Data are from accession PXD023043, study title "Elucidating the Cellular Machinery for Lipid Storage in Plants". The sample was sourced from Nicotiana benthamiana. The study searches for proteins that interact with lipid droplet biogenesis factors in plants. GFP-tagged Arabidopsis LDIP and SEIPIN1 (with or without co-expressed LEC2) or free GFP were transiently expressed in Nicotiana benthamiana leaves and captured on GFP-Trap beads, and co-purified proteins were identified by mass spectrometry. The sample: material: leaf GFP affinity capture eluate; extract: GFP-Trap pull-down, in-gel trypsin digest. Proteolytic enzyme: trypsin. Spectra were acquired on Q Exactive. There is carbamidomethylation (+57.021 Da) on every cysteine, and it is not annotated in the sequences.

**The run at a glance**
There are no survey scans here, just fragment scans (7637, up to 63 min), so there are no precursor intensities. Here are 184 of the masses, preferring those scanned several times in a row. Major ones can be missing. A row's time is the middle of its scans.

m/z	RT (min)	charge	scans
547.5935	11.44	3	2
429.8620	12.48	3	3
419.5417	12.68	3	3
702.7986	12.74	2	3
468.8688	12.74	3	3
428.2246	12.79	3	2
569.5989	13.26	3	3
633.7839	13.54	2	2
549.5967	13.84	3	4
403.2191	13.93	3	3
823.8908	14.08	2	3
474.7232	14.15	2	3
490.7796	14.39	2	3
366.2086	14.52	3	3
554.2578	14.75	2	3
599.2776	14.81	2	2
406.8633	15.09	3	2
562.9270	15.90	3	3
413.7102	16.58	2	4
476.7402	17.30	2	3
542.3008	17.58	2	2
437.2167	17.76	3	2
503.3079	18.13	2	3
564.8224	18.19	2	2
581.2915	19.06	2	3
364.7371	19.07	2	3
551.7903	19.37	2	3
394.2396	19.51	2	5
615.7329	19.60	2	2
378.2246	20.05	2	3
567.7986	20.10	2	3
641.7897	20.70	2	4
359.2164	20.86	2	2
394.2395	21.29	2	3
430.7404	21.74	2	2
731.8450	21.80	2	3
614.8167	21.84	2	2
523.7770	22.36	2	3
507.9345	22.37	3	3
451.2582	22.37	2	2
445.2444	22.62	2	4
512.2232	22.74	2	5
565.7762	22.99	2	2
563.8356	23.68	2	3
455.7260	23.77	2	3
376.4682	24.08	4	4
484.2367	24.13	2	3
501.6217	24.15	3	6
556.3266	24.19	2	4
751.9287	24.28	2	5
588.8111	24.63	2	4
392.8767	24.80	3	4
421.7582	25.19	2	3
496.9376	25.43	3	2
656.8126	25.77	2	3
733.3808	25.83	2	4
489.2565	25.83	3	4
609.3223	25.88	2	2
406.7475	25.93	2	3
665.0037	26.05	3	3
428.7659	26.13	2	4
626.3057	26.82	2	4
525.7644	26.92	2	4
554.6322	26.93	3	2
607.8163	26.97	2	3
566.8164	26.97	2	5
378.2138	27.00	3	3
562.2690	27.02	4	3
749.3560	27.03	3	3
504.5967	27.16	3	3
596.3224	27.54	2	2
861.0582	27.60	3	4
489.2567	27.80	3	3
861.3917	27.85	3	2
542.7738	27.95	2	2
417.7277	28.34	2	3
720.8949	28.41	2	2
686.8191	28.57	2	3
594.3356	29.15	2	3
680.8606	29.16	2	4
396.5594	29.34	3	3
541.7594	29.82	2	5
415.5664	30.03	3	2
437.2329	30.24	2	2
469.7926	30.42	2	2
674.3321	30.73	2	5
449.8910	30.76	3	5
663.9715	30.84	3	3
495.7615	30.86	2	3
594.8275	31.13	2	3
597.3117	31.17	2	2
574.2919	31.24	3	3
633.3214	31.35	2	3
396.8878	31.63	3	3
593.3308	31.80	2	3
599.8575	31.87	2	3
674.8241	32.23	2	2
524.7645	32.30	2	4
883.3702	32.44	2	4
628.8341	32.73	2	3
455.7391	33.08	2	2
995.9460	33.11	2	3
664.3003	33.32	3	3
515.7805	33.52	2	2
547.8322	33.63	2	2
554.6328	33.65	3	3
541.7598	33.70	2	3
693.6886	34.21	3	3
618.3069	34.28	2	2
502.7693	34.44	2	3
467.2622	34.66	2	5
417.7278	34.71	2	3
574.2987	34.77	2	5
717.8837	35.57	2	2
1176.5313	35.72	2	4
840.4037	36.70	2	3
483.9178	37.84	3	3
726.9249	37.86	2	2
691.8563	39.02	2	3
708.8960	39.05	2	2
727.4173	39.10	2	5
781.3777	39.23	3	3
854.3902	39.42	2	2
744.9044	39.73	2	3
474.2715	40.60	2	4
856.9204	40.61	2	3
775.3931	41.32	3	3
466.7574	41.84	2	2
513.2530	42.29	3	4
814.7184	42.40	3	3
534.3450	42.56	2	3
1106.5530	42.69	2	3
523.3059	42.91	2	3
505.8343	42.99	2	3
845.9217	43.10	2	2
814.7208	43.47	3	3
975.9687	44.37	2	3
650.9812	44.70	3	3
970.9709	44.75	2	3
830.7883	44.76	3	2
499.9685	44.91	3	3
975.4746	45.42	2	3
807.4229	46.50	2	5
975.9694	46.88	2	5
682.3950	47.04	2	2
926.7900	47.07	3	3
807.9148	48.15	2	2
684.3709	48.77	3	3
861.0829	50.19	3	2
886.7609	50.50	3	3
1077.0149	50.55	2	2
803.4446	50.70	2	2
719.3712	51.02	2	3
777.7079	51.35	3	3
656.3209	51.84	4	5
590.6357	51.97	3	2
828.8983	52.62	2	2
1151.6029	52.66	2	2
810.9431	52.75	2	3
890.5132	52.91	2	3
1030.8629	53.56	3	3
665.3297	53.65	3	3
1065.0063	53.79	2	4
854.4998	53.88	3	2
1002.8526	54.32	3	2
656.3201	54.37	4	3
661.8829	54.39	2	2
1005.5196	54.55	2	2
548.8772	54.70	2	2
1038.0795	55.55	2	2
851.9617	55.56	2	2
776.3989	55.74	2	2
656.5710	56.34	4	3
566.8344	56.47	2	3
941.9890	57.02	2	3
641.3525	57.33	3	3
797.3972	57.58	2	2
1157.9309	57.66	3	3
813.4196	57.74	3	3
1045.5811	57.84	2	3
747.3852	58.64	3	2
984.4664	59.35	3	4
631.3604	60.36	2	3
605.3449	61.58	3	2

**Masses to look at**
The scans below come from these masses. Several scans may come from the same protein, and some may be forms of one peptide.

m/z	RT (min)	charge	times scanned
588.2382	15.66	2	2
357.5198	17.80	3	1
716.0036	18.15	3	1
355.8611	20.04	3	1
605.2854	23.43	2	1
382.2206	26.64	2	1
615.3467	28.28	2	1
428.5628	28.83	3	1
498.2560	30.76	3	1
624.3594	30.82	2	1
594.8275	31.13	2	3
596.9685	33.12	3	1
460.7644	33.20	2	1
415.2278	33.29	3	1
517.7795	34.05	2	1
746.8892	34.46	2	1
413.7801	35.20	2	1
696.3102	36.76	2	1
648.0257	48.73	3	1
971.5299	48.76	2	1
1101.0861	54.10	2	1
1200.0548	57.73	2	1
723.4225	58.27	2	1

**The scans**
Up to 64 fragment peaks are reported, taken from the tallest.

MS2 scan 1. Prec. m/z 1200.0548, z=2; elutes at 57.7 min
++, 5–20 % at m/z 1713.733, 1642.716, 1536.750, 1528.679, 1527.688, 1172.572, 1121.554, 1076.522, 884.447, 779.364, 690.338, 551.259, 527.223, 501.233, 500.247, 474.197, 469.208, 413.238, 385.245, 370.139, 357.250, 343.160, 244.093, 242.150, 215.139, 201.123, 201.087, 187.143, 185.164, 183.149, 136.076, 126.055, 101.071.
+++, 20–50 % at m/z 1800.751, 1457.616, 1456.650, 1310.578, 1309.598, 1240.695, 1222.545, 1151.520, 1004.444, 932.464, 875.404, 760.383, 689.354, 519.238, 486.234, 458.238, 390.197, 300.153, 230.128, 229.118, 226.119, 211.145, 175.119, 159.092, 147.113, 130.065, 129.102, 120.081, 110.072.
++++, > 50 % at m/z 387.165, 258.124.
Candidates:
#1 WAEVLSADAFSAFEDAGLENEK | confident, 99%
Source protein: Cytosolic oligopeptidase A (LOC107792416, A0AC58T090, Nicotiana tabacum)
Fragment matches: {"120.081": "imm. F", "129.102": "y1-H2O", "147.113": "y1", "159.092": "imm. W", "201.087": "int AE", "201.123": "int LS", "229.118": "int EV", "230.128": "a2", "242.150": "int AGL", "244.093": "int EN", "258.124": "b2", "300.153": "int AEV", "387.165": "b3", "390.197": "y3", "413.238": "int AEVL", "458.238": "a4", "486.234": "b4", "501.233": "y4-H2O", "519.238": "y4", "689.354": "y6", "760.383": "y7", "875.404": "y8", "1004.444": "y9", "1151.520": "y10", "1222.545": "y11", "1309.598": "y12", "1456.650": "y13", "1527.688": "y14", "1642.716": "y15", "1713.733": "y16"}

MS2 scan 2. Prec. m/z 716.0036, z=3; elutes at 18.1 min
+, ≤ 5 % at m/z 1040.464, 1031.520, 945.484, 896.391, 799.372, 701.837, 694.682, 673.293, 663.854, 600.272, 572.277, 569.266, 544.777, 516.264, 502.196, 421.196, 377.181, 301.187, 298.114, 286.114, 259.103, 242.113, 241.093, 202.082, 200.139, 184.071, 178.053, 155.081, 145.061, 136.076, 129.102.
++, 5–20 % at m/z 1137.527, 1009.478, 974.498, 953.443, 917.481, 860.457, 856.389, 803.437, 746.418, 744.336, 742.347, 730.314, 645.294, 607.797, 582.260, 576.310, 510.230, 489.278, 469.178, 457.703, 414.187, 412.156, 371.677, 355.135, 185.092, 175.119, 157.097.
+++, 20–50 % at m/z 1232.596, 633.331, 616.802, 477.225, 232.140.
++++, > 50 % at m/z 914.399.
Candidates:
#1 NKPM(+15.99)GAEPPAPSPGGPPSGNDR | fairly confident, 90%
Source protein: RNA helicase (LOC104220496, A0A1U7W4Y3, Nicotiana sylvestris)
Fragment matches: {"175.119": "y1", "371.677": "y7^2", "421.196": "b8^2", "477.225": "y10^2", "569.266": "y12^2", "645.294": "y6", "701.837": "y15^2", "742.347": "y7", "744.336": "b7", "799.372": "y8", "856.389": "y9", "945.484": "b10-CH4SO", "953.443": "y10", "1009.478": "b10", "1040.464": "y11", "1137.527": "y12"}

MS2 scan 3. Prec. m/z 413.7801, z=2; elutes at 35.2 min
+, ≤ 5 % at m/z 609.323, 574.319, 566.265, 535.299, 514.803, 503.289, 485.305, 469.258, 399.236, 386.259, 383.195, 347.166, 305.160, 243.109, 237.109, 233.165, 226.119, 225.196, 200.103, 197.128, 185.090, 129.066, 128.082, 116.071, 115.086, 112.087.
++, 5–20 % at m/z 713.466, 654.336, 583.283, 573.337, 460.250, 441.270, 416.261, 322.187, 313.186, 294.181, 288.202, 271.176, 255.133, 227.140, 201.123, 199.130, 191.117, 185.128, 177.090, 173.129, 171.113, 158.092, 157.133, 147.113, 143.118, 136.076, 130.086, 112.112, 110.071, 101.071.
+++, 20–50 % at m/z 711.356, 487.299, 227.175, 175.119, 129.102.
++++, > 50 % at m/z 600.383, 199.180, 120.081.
Candidates:
#1 LLLAQIR | confident, 99%
Source protein: Uncharacterized protein LOC104230707 (LOC104230707, A0A1U7WX47, Nicotiana sylvestris)
Fragment matches: {"101.071": "imm. Q", "112.087": "imm. R-NH3", "157.133": "int LA-CO", "158.092": "y1-NH3", "175.119": "y1", "185.128": "int LA", "199.180": "a2", "200.103": "int AQ", "227.175": "b2", "271.176": "y2-NH3", "288.202": "y2", "313.186": "int LAQ", "399.236": "y3-NH3", "416.261": "y3", "487.299": "y4", "600.383": "y5", "713.466": "y6"}

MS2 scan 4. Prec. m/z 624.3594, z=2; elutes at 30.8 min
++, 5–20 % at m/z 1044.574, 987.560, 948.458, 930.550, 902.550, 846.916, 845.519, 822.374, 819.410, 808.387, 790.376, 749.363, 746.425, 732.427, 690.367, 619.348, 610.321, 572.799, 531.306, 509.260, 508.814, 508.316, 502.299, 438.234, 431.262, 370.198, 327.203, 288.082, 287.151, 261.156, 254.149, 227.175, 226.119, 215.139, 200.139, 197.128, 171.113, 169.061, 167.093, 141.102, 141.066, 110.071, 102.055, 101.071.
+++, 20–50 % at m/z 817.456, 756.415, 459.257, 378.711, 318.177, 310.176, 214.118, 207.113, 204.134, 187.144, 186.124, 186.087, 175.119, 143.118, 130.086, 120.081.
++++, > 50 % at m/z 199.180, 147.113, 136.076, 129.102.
Candidates:
#1 FRETVLALGGGK | confident, 99%
Source protein: Cytosolic oligopeptidase A (LOC107792416, A0AC58T090, Nicotiana tabacum)
Fragment matches: {"102.055": "imm. E", "120.081": "imm. F", "129.102": "y1-H2O", "130.086": "y1-NH3", "147.113": "y1", "186.124": "y2-H2O", "204.134": "y2", "261.156": "y3", "287.151": "b2-NH3", "318.177": "y4", "431.262": "y5", "502.299": "y6", "746.425": "b6", "817.456": "b7", "987.560": "b9", "1044.574": "b10"}

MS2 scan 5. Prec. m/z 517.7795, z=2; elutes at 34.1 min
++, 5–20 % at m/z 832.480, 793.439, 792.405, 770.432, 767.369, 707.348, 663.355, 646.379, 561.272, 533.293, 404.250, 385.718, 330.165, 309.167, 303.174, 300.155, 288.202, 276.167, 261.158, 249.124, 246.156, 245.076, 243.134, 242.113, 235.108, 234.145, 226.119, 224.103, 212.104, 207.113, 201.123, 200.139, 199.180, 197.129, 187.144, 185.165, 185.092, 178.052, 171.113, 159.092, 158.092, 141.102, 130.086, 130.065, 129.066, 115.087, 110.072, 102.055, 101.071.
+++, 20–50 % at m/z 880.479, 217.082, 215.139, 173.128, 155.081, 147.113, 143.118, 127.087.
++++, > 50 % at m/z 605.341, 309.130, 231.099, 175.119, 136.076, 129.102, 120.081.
Candidates:
#1 GPSFIEGISK | confident, 99%
Source protein: TBCC domain-containing protein 1 (LOC104222949, A0A1U7WD63, Nicotiana sylvestris)
Fragment matches: {"102.055": "imm. E", "120.081": "imm. F", "127.087": "a2", "129.102": "y1-H2O", "130.086": "y1-NH3", "147.113": "y1", "155.081": "b2", "224.103": "b3-H2O", "234.145": "y2", "242.113": "b3", "300.155": "int IEG", "404.250": "y4", "533.293": "y5", "646.379": "y6", "793.439": "y7", "880.479": "y8"}

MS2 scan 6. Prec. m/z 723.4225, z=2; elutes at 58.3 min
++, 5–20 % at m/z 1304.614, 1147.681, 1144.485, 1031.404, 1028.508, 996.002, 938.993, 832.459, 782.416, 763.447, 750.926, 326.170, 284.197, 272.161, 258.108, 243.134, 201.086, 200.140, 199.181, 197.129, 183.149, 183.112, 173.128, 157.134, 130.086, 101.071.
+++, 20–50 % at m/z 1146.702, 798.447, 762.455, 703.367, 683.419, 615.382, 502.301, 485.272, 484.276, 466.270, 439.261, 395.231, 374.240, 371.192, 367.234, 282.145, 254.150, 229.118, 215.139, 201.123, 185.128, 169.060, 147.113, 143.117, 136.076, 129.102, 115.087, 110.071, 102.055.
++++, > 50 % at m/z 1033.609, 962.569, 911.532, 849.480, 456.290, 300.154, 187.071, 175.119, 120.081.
Candidates:
#1 EGLLALSFIQNLK | confident, 99%
Source protein: non-specific serine/threonine protein kinase (LOC107788489, A0A1S3ZMR5, Nicotiana tabacum)
Fragment matches: {"101.071": "imm. Q", "102.055": "a1", "120.081": "imm. F", "129.102": "y1-H2O", "130.086": "y1-NH3", "147.113": "y1", "157.134": "int LA-CO", "169.060": "b2-H2O", "173.128": "int LS-CO", "183.112": "int LS-H2O", "185.128": "int LA", "187.071": "b2", "201.123": "int LS", "272.161": "a3", "282.145": "b3-H2O", "284.197": "int GLL", "300.154": "b3", "374.240": "y3", "395.231": "b4-H2O", "466.270": "b5-H2O", "484.276": "b5", "485.272": "y4-NH3", "502.301": "y4", "615.382": "y5", "762.455": "y6", "832.459": "y7-NH3", "849.480": "y7", "962.569": "y8", "1033.609": "y9", "1146.702": "y10"}

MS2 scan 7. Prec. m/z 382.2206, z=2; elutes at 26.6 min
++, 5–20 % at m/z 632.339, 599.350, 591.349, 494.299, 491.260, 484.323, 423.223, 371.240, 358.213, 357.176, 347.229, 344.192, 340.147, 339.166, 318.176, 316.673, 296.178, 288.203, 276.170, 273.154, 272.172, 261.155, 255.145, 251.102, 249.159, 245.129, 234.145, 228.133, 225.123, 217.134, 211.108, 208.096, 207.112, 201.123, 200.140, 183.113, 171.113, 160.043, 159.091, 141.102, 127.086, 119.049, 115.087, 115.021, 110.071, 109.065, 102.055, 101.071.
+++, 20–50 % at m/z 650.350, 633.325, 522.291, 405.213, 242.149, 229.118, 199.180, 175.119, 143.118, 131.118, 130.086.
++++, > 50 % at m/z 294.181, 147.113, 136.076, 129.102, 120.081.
Candidates:
#1 IGADIFK | fairly confident, 90%
Source protein: a variant or close relative of Chaperonin 60 subunit beta 2, chloroplastic (LOC104237729, A0A1U7XDU4, Nicotiana sylvestris)
Fragment matches: {"120.081": "imm. F", "129.102": "y1-H2O", "130.086": "y1-NH3", "143.118": "a2", "147.113": "y1", "171.113": "b2", "242.149": "b3", "276.170": "y2-H2O", "294.181": "y2", "316.673": "y6-H2O^2", "339.166": "b4-H2O", "357.176": "b4", "522.291": "y4", "632.339": "y6-H2O", "633.325": "y6-NH3", "650.350": "y6"}

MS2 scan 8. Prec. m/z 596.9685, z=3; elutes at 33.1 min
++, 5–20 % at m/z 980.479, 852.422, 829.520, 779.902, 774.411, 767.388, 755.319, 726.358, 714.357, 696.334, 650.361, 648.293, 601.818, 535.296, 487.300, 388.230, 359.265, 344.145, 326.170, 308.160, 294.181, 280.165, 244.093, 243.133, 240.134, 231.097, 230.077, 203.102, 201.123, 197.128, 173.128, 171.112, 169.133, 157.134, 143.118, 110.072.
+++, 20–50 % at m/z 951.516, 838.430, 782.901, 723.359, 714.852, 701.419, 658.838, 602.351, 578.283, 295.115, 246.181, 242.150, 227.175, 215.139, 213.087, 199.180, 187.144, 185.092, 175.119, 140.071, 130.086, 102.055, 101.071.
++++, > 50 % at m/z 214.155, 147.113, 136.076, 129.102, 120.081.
Candidates:
#1 ETLENDEEKVGADIVK | confident, 99%
Source protein: Chaperonin 60 subunit beta 2, chloroplastic (LOC104237729, A0A1U7XDU4, Nicotiana sylvestris)
Fragment matches: {"102.055": "a1", "129.102": "y1-H2O", "130.086": "y1-NH3", "147.113": "y1", "203.102": "a2", "213.087": "b2-H2O", "231.097": "b2", "244.093": "int GAD", "246.181": "y2", "326.170": "b3-H2O", "359.265": "y3", "535.296": "y10-H2O^2", "601.818": "y11^2", "602.351": "y6", "658.838": "y12^2", "701.419": "y7", "714.357": "y13-H2O^2", "714.852": "y13-NH3^2", "723.359": "y13^2", "779.902": "y14^2", "829.520": "y8"}

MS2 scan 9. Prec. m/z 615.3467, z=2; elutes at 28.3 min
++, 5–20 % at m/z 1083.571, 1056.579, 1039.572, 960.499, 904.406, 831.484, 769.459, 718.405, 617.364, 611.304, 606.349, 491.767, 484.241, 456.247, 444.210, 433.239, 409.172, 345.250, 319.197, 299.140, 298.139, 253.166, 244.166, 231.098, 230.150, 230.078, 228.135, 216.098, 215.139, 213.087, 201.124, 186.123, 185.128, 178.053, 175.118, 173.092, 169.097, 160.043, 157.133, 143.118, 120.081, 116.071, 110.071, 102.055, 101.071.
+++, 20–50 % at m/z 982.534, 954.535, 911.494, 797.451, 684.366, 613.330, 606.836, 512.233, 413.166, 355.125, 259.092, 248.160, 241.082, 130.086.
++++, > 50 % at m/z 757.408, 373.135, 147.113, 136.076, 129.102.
Candidates:
#1 LRVEDALNATK | confident, 99%
Source protein: Chaperonin 60 subunit beta 2, chloroplastic (LOC104237729, A0A1U7XDU4, Nicotiana sylvestris)
Fragment matches: {"102.055": "imm. E", "129.102": "y1-H2O", "130.086": "y1-NH3", "147.113": "y1", "230.150": "y2-H2O", "248.160": "y2", "253.166": "b2-NH3", "319.197": "y3", "433.239": "y4", "456.247": "b8^2", "491.767": "b9^2", "606.836": "precursor-NH3^2", "613.330": "b5", "617.364": "y6", "684.366": "b6", "769.459": "a7", "797.451": "b7", "911.494": "b8", "954.535": "a9", "960.499": "y9", "982.534": "b9", "1083.571": "b10"}

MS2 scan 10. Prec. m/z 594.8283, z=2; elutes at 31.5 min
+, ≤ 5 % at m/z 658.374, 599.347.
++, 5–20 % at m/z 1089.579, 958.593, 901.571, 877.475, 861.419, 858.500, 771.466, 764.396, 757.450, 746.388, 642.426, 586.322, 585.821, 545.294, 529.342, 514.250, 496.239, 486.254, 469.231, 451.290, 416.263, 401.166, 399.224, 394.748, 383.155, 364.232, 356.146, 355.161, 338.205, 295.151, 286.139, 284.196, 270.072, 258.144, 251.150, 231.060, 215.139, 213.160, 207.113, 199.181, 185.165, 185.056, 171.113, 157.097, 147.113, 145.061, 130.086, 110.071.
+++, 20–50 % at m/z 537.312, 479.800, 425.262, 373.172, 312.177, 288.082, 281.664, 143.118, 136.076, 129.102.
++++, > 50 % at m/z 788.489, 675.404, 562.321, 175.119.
Candidates:
#1 VGSSTDLILQR | fairly confident, 90%
Source protein: RNA helicase (LOC104220496, A0A1U7W4Y3, Nicotiana sylvestris)
Fragment matches: {"129.102": "a2", "157.097": "b2", "175.119": "y1", "416.263": "y3", "529.342": "y4", "545.294": "y10^2", "585.821": "precursor-H2O^2", "586.322": "precursor-NH3^2", "642.426": "y5", "757.450": "y6", "858.500": "y7", "1089.579": "y10"}

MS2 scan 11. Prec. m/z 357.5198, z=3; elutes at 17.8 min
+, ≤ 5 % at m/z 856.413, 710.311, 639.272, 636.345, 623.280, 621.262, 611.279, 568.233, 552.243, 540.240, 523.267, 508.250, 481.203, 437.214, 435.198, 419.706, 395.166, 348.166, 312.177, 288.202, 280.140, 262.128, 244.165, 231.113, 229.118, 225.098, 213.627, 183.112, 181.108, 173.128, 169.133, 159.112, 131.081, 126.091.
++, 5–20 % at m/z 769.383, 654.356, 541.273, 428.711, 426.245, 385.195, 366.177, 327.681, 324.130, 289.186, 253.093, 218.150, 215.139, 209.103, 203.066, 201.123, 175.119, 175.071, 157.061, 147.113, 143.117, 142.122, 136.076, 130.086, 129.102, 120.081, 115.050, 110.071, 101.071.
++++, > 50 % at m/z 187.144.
Candidates:
#1 TISDLDHAAK | confident, 99%
Source protein: 16 kDa subunit of oxygen evolving system of photosystem II (LOC104238927, A0A1U7XQ53, Nicotiana sylvestris)
Fragment matches: {"110.071": "imm. H", "129.102": "y1-H2O", "130.086": "y1-NH3", "147.113": "y1", "175.071": "int SD-CO", "181.108": "int HA-CO", "187.144": "a2", "201.123": "y2-NH3", "203.066": "int SD", "209.103": "int HA", "213.627": "y4^2", "215.139": "b2", "218.150": "y2", "225.098": "int DH-CO", "229.118": "int DL", "253.093": "int DH", "280.140": "int HAA", "289.186": "y3", "324.130": "int DHA", "327.681": "y6^2", "366.177": "int LDH", "385.195": "y7^2", "395.166": "int DHAA", "419.706": "y8-H2O^2", "426.245": "y4", "428.711": "y8^2", "437.214": "int LDHA", "481.203": "int DLDH", "523.267": "y5-H2O", "541.273": "y5", "636.345": "y6-H2O", "654.356": "y6", "769.383": "y7", "856.413": "y8"}

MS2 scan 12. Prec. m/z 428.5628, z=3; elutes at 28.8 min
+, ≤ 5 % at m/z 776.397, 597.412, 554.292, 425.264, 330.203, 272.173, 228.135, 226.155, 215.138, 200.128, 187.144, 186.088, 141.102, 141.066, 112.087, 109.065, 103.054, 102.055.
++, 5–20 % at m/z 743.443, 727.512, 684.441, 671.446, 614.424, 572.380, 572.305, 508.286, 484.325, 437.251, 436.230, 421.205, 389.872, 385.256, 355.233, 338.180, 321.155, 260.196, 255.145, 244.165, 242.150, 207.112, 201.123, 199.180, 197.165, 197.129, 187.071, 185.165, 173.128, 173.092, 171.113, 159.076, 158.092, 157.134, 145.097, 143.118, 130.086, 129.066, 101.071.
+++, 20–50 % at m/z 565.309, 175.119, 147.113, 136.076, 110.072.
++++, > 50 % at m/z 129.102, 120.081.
Candidates:
#1 KLGEGSFGAVYR | confident, 99%
Source protein: non-specific serine/threonine protein kinase (LOC107788489, A0A1S3ZMR5, Nicotiana tabacum)
Fragment matches: {"102.055": "imm. E", "112.087": "imm. R-NH3", "120.081": "imm. F", "136.076": "imm. Y", "141.102": "b3-H2O^2", "158.092": "y1-NH3", "175.119": "y1", "228.135": "int GAV", "321.155": "y2-NH3", "338.180": "y2", "437.251": "y3", "508.286": "y4", "554.292": "b6-H2O", "565.309": "y5", "572.305": "b6", "776.397": "b8"}

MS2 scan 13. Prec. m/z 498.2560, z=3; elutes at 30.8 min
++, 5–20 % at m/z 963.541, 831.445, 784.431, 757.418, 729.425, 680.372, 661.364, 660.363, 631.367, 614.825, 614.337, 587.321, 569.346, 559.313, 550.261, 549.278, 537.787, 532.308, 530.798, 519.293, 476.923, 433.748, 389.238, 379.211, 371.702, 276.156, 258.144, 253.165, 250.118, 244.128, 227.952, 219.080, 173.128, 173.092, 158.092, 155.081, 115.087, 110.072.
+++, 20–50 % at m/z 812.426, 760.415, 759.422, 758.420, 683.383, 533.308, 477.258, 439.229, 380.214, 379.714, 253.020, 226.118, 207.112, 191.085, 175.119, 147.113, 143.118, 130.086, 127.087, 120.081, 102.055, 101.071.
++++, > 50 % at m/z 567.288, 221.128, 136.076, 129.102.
Candidates:
#1 M(+15.99)ATVDKAEELLEK | confident, 99%
Source protein: Cytosolic oligopeptidase A (LOC107792416, A0AC58T090, Nicotiana tabacum)
Fragment matches: {"102.055": "imm. E", "129.102": "y1-H2O", "130.086": "y1-NH3", "147.113": "y1", "155.081": "b2-CH4SO", "191.085": "a2", "219.080": "b2", "258.144": "y2-H2O", "276.156": "y2", "371.702": "y6-H2O^2", "389.238": "y3", "476.923": "precursor-CH4SO^3", "477.258": "precursor-CH4SO^3 iso1", "537.787": "y9^2", "587.321": "y10^2", "614.337": "y5-NH3", "631.367": "y5", "760.415": "y6", "831.445": "y7"}

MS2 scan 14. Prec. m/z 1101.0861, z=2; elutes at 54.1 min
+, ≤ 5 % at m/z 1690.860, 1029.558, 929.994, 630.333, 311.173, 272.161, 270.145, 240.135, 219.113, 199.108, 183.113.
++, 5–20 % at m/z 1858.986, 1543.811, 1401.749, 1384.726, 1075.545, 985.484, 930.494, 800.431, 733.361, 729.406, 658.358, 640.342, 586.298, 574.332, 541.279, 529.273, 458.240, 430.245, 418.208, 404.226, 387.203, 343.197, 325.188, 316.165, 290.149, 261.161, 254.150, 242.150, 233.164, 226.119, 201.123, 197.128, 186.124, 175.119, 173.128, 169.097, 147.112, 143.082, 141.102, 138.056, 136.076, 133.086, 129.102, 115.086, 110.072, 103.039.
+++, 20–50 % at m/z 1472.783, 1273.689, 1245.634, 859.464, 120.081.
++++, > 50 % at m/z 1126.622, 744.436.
Candidates:
#1 AAVTPAFAAQFPGLN(+0.98)GLGLSAAR | confident, 99%
Source protein: Germin-like protein (LOC104212873, A0A1U7VE07, Nicotiana sylvestris)
Fragment matches: {"115.086": "a2", "120.081": "imm. F", "141.102": "int PA-CO", "143.082": "b2", "169.097": "int PA", "173.128": "int VT-CO", "175.119": "y1", "183.113": "int VT-H2O", "199.108": "int TP", "201.123": "int VT", "219.113": "int AF", "242.150": "b3", "254.150": "int AVT-H2O", "270.145": "int TPA", "272.161": "int AVT", "290.149": "int AFA", "316.165": "int PAF", "325.188": "b4-H2O", "343.197": "b4", "387.203": "y4-NH3", "404.226": "y4", "418.208": "int FAAQ", "458.240": "int PAFAA", "574.332": "y6", "586.298": "int PAFAAQ", "640.342": "b7-H2O", "658.358": "b7", "744.436": "y8", "800.431": "b9", "859.464": "y9", "929.994": "y19^2", "930.494": "y19^2 iso1", "1126.622": "y12", "1273.689": "y13", "1384.726": "y14-NH3", "1401.749": "y14", "1472.783": "y15", "1543.811": "y16", "1858.986": "y19"}

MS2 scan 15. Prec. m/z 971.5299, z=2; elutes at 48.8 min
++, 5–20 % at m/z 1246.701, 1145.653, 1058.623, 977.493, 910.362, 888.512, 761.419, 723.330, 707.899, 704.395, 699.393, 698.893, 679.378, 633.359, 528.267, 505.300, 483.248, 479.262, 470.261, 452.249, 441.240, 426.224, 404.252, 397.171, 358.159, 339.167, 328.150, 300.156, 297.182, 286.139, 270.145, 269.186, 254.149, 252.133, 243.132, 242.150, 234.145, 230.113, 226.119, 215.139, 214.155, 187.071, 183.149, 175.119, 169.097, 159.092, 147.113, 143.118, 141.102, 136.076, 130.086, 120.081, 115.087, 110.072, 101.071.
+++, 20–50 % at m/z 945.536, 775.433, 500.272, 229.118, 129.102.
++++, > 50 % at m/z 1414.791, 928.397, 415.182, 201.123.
Candidates:
#1 DIEGLPATSLGLAAQTAVSK | confident, 99%
Source protein: Cytosolic oligopeptidase A (LOC107792416, A0AC58T090, Nicotiana tabacum)
Fragment matches: {"101.071": "imm. Q", "129.102": "y1-H2O", "130.086": "y1-NH3", "141.102": "int PA-CO", "147.113": "y1", "169.097": "int PA", "187.071": "int EG", "201.123": "a2", "215.139": "int IE-CO", "229.118": "b2", "230.113": "int QT", "234.145": "y2", "242.150": "int GLA", "243.132": "int IE", "252.133": "int PAT-H2O", "270.145": "int PAT", "300.156": "int IEG", "358.159": "b3", "397.171": "b4-H2O", "404.252": "y4", "415.182": "b4", "470.261": "int PATSL", "500.272": "a5", "505.300": "y5", "528.267": "b5", "633.359": "y6", "698.893": "y15-H2O^2", "699.393": "y15-NH3^2", "704.395": "y7", "707.899": "y15^2", "775.433": "y8", "888.512": "y9", "945.536": "y10", "1058.623": "y11", "1145.653": "y12", "1246.701": "y13", "1414.791": "y15"}

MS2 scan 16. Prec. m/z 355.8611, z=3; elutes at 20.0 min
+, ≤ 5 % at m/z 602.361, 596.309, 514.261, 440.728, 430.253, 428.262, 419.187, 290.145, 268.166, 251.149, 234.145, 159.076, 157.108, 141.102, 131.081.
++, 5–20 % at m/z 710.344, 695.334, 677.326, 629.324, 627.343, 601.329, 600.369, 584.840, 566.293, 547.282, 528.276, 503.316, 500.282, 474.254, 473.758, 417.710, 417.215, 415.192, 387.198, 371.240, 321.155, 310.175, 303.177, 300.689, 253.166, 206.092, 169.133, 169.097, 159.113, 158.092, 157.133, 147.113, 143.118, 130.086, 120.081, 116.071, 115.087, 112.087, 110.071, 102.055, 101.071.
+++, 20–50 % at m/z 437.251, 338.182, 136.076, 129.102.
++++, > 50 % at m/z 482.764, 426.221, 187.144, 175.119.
Candidates:
#1 TLREEVYR | confident, 99%
Source protein: Cytosolic oligopeptidase A (LOC107792416, A0AC58T090, Nicotiana tabacum)
Fragment matches: {"102.055": "imm. E", "112.087": "imm. R-NH3", "136.076": "imm. Y", "157.108": "y1-H2O", "158.092": "y1-NH3", "175.119": "y1", "187.144": "a2", "321.155": "y2-NH3", "338.182": "y2", "371.240": "b3", "415.192": "int REE", "417.215": "y6-H2O^2", "417.710": "y6-NH3^2", "426.221": "y6^2", "437.251": "y3", "473.758": "y7-H2O^2", "474.254": "y7-NH3^2", "482.764": "y7^2", "500.282": "b4", "514.261": "int REEV", "528.276": "int LREE", "566.293": "y4", "601.329": "a5", "629.324": "b5", "677.326": "y5-H2O", "695.334": "y5"}

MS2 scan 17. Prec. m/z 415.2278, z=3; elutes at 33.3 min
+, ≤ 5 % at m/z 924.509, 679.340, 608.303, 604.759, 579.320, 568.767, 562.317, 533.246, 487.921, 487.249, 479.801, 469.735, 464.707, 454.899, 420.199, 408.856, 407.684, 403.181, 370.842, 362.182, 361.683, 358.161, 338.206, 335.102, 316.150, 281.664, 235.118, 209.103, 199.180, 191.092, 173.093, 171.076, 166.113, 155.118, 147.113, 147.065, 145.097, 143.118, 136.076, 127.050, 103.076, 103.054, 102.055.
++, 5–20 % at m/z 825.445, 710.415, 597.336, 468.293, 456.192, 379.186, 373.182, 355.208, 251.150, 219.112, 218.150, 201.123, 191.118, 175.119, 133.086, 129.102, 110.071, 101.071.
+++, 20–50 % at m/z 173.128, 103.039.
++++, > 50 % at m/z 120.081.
Candidates:
#1 FATVDLELHAK | confident, 99%
Source protein: Cytosolic oligopeptidase A (LOC107792416, A0AC58T090, Nicotiana tabacum)
Fragment matches: {"102.055": "imm. E", "110.071": "imm. H", "120.081": "imm. F", "129.102": "y1-H2O", "145.097": "int AT-CO", "147.113": "y1", "173.093": "int AT", "191.118": "a2", "201.123": "y2-NH3", "209.103": "int HA", "218.150": "y2", "219.112": "b2", "251.150": "int LH", "316.150": "int TVD", "355.208": "y3", "358.161": "int DLE", "468.293": "y4", "579.320": "y5-H2O", "597.336": "y5", "710.415": "y6", "825.445": "y7", "924.509": "y8"}

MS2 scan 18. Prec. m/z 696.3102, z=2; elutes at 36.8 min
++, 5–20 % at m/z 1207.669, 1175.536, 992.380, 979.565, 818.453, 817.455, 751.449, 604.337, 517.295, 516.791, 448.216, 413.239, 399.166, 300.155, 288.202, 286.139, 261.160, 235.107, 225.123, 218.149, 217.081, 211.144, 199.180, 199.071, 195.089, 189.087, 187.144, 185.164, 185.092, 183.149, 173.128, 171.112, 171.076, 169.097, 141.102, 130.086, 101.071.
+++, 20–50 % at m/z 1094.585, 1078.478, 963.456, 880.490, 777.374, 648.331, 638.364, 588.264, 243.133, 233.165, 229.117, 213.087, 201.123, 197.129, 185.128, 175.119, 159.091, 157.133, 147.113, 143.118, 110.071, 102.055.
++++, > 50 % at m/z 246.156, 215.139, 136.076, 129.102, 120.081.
Candidates:
#1 ESPDWESLSDAR | confident, 99%
Source protein: Cytosolic oligopeptidase A (LOC107792416, A0AC58T090, Nicotiana tabacum)
Fragment matches: {"102.055": "a1", "159.091": "imm. W", "175.119": "y1", "189.087": "a2", "199.071": "b2-H2O", "217.081": "b2", "246.156": "y2", "286.139": "a3", "399.166": "int PDW", "448.216": "y4", "588.264": "y10^2", "648.331": "y6", "777.374": "y7", "963.456": "y8", "1078.478": "y9", "1175.536": "y10"}

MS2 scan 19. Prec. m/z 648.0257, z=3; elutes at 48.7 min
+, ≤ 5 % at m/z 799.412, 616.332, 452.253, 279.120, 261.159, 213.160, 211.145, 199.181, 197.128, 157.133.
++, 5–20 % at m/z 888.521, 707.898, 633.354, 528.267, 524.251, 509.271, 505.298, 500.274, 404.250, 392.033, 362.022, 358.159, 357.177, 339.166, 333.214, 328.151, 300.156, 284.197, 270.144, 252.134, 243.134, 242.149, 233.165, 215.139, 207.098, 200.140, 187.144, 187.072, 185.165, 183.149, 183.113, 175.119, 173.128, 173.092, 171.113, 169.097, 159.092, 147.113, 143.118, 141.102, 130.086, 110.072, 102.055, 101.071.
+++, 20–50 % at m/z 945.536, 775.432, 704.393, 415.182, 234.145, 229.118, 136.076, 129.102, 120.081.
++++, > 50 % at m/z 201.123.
Same neutral mass as scan 15, in a different charge state and at about the same time. Recurring here: that scan's y4, y5, y6, y7, y8, y9, y10 and y15^2.
Candidates:
#1 DIEGLPATSLGLAAQTAVSK | fairly confident, 90%
Source protein: Cytosolic oligopeptidase A (LOC107792416, A0AC58T090, Nicotiana tabacum)
Fragment matches: {"101.071": "imm. Q", "102.055": "imm. E", "129.102": "y1-H2O", "130.086": "y1-NH3", "141.102": "int PA-CO", "143.118": "int GL-CO", "147.113": "y1", "169.097": "int PA", "171.113": "int GL", "173.092": "int AT", "183.149": "int LP-CO", "187.072": "int EG", "201.123": "a2", "211.145": "int LP", "215.139": "int IE-CO", "229.118": "b2", "234.145": "y2", "242.149": "int GLA", "243.134": "int IE", "252.134": "int PAT-H2O", "270.144": "int PAT", "284.197": "int LGL", "300.156": "int IEG", "333.214": "y3", "357.177": "int PATS", "358.159": "b3", "404.250": "y4", "415.182": "b4", "500.274": "a5", "505.298": "y5", "528.267": "b5", "616.332": "y6-NH3", "633.354": "y6", "704.393": "y7", "707.898": "y15^2", "775.432": "y8", "888.521": "y9", "945.536": "y10"}

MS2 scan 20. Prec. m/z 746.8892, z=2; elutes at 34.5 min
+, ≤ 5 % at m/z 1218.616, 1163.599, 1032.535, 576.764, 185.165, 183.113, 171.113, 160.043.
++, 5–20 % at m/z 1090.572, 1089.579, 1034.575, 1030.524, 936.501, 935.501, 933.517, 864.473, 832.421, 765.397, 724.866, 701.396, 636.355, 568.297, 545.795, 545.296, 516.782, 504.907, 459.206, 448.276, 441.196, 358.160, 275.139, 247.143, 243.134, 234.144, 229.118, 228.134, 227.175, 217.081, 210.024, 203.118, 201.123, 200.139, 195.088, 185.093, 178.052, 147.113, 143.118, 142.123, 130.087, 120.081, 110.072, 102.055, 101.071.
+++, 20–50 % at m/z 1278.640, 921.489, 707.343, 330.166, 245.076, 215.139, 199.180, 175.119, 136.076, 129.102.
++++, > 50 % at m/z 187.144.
Candidates: unassigned

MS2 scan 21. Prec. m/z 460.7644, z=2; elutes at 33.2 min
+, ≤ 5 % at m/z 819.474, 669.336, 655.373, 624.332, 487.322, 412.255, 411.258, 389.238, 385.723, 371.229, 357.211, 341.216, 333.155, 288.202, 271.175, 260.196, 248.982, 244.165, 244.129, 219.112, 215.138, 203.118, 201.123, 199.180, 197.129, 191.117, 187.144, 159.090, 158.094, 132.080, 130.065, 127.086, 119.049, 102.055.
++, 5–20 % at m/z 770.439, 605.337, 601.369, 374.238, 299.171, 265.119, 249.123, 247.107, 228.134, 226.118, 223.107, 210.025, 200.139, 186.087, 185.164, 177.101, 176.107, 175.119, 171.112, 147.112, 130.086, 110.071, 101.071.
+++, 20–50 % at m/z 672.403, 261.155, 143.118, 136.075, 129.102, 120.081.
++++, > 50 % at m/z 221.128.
Candidates:
#1 TFANILNK | confident, 99%
Source protein: non-specific serine/threonine protein kinase (LOC104250174, A0A1U7Z0Z6, Nicotiana sylvestris)
Fragment matches: {"120.081": "imm. F", "129.102": "y1-H2O", "130.086": "y1-NH3", "147.112": "y1", "186.087": "int AN", "191.117": "int FA-CO", "200.139": "int NI-CO", "219.112": "int FA", "221.128": "a2", "228.134": "int NI", "244.129": "y2-NH3", "244.165": "y4^2", "249.123": "b2", "261.155": "y2", "299.171": "int ANI", "333.155": "int FAN", "341.216": "int NIL", "357.211": "y3-NH3", "374.238": "y3", "412.255": "int ANIL", "487.322": "y4", "601.369": "y5", "655.373": "y6-NH3", "672.403": "y6", "819.474": "y7"}

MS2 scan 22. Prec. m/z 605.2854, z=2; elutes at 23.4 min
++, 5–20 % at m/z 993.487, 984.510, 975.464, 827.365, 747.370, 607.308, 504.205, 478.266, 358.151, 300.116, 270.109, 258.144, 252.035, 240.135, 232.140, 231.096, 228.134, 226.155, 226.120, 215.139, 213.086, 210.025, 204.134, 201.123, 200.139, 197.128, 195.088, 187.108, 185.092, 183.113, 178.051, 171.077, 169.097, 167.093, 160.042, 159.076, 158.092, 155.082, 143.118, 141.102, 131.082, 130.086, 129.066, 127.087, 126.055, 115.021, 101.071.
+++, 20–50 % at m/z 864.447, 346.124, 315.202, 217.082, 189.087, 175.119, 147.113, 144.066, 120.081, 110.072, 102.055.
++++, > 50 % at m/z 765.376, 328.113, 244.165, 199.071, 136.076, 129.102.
Candidates:
#1 DTEVGTEYAPK | confident, 99%
Source protein: Aquaporin PIP2 1 (LOC107785545, A0A0A8WJH5, Nicotiana tabacum)
Fragment matches: {"102.055": "imm. E", "129.102": "y1-H2O", "130.086": "y1-NH3", "131.082": "int GT-CO", "136.076": "imm. Y", "141.102": "int AP-CO", "147.113": "y1", "159.076": "int GT", "169.097": "int AP", "189.087": "a2", "199.071": "b2-H2O", "213.086": "int TE-H2O", "217.082": "b2", "226.155": "y2-H2O", "231.096": "int TE", "240.135": "int VGT-H2O", "244.165": "y2", "258.144": "int VGT", "315.202": "y3", "328.113": "b3-H2O", "346.124": "b3", "478.266": "y4", "607.308": "y5", "747.370": "y7-H2O", "765.376": "y7", "864.447": "y8", "993.487": "y9"}

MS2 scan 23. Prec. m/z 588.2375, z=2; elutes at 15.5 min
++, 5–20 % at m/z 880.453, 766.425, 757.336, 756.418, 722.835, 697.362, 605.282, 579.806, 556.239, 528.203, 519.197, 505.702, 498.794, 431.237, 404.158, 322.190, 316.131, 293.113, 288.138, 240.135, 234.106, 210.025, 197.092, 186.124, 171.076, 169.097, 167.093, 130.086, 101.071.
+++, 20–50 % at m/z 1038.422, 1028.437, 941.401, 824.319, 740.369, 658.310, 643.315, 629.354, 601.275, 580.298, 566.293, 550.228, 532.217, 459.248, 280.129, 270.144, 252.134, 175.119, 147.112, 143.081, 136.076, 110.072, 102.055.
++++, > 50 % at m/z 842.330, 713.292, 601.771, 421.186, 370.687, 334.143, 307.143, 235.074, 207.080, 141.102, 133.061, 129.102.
Candidates:
#1 M(+15.99)SVEYENCK | confident, 99%
Source protein: Chaperonin 60 subunit beta 2, chloroplastic (LOC104237729, A0A1U7XDU4, Nicotiana sylvestris)
Fragment matches: {"102.055": "imm. E", "129.102": "y1-H2O", "130.086": "y1-NH3", "136.076": "imm. Y", "147.112": "y1", "171.076": "b2-CH4SO", "207.080": "a2", "235.074": "b2", "270.144": "b3-CH4SO", "307.143": "y2", "316.131": "b3-H2O", "334.143": "b3", "404.158": "y3-NH3", "421.186": "y3", "532.217": "y4-H2O", "550.228": "y4", "556.239": "precursor-CH4SO^2", "713.292": "y5", "824.319": "y6-H2O", "842.330": "y6", "941.401": "y7", "1028.437": "y8"}

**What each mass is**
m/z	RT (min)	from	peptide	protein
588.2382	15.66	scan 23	M(+15.99)SVEYENCK	Chaperonin 60 subunit beta 2, chloroplastic (A0A1U7XDU4)
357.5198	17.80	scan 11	TISDLDHAAK	16 kDa subunit of oxygen evolving system of photosystem II (A0A1U7XQ53)
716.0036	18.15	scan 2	NKPM(+15.99)GAEPPAPSPGGPPSGNDR	RNA helicase (A0A1U7W4Y3)
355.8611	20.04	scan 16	TLREEVYR	Cytosolic oligopeptidase A (A0AC58T090)
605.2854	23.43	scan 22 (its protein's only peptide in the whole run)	DTEVGTEYAPK	Aquaporin PIP2 1 (A0A0A8WJH5) (rests on one peptide)
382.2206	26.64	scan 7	IGADIFK	a variant or close relative of Chaperonin 60 subunit beta 2, chloroplastic (A0A1U7XDU4)
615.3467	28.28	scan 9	LRVEDALNATK	Chaperonin 60 subunit beta 2, chloroplastic (A0A1U7XDU4)
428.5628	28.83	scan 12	KLGEGSFGAVYR	non-specific serine/threonine protein kinase (A0A1S3ZMR5)
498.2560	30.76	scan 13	M(+15.99)ATVDKAEELLEK	Cytosolic oligopeptidase A (A0AC58T090)
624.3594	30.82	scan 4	FRETVLALGGGK	Cytosolic oligopeptidase A (A0AC58T090)
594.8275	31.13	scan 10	VGSSTDLILQR	RNA helicase (A0A1U7W4Y3)
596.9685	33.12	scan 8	ETLENDEEKVGADIVK	Chaperonin 60 subunit beta 2, chloroplastic (A0A1U7XDU4)
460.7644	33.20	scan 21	TFANILNK	non-specific serine/threonine protein kinase (A0A1U7Z0Z6)
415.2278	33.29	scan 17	FATVDLELHAK	Cytosolic oligopeptidase A (A0AC58T090)
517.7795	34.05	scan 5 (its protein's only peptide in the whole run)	GPSFIEGISK	TBCC domain-containing protein 1 (A0A1U7WD63) (rests on one peptide)
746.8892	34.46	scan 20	no label	-
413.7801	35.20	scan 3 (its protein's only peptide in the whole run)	LLLAQIR	Uncharacterized protein LOC104230707 (A0A1U7WX47) (rests on one peptide)
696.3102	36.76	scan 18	ESPDWESLSDAR	Cytosolic oligopeptidase A (A0AC58T090)
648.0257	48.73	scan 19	DIEGLPATSLGLAAQTAVSK	Cytosolic oligopeptidase A (A0AC58T090)
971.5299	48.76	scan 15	DIEGLPATSLGLAAQTAVSK	Cytosolic oligopeptidase A (A0AC58T090)
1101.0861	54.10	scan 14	AAVTPAFAAQFPGLN(+0.98)GLGLSAAR	Germin-like protein (A0A1U7VE07)
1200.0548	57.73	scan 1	WAEVLSADAFSAFEDAGLENEK	Cytosolic oligopeptidase A (A0AC58T090)
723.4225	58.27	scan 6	EGLLALSFIQNLK	non-specific serine/threonine protein kinase (A0A1S3ZMR5)

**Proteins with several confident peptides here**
- Scans 1, 4, 13, 15, 16, 17, 18 and 19: 7 peptides of Cytosolic oligopeptidase A (LOC107792416, A0AC58T090, Nicotiana tabacum). These scans cover residues 256-267, 327-346, 378-385, 430-442, 703-713, 765-786 and 795-806 of its 838 residues.
- Scans 2 and 10: 2 peptides of RNA helicase (LOC104220496, A0A1U7W4Y3, Nicotiana sylvestris). These scans cover residues 41-62 and 373-383 of its 610 residues.
- Scans 6 and 12: 2 peptides of non-specific serine/threonine protein kinase (LOC107788489, A0A1S3ZMR5, Nicotiana tabacum). These scans cover residues 144-155 and 470-482 of its 577 residues.
- Scans 7, 8, 9 and 23: 4 peptides of Chaperonin 60 subunit beta 2, chloroplastic (LOC104237729, A0A1U7XDU4, Nicotiana sylvestris) or of its close relatives.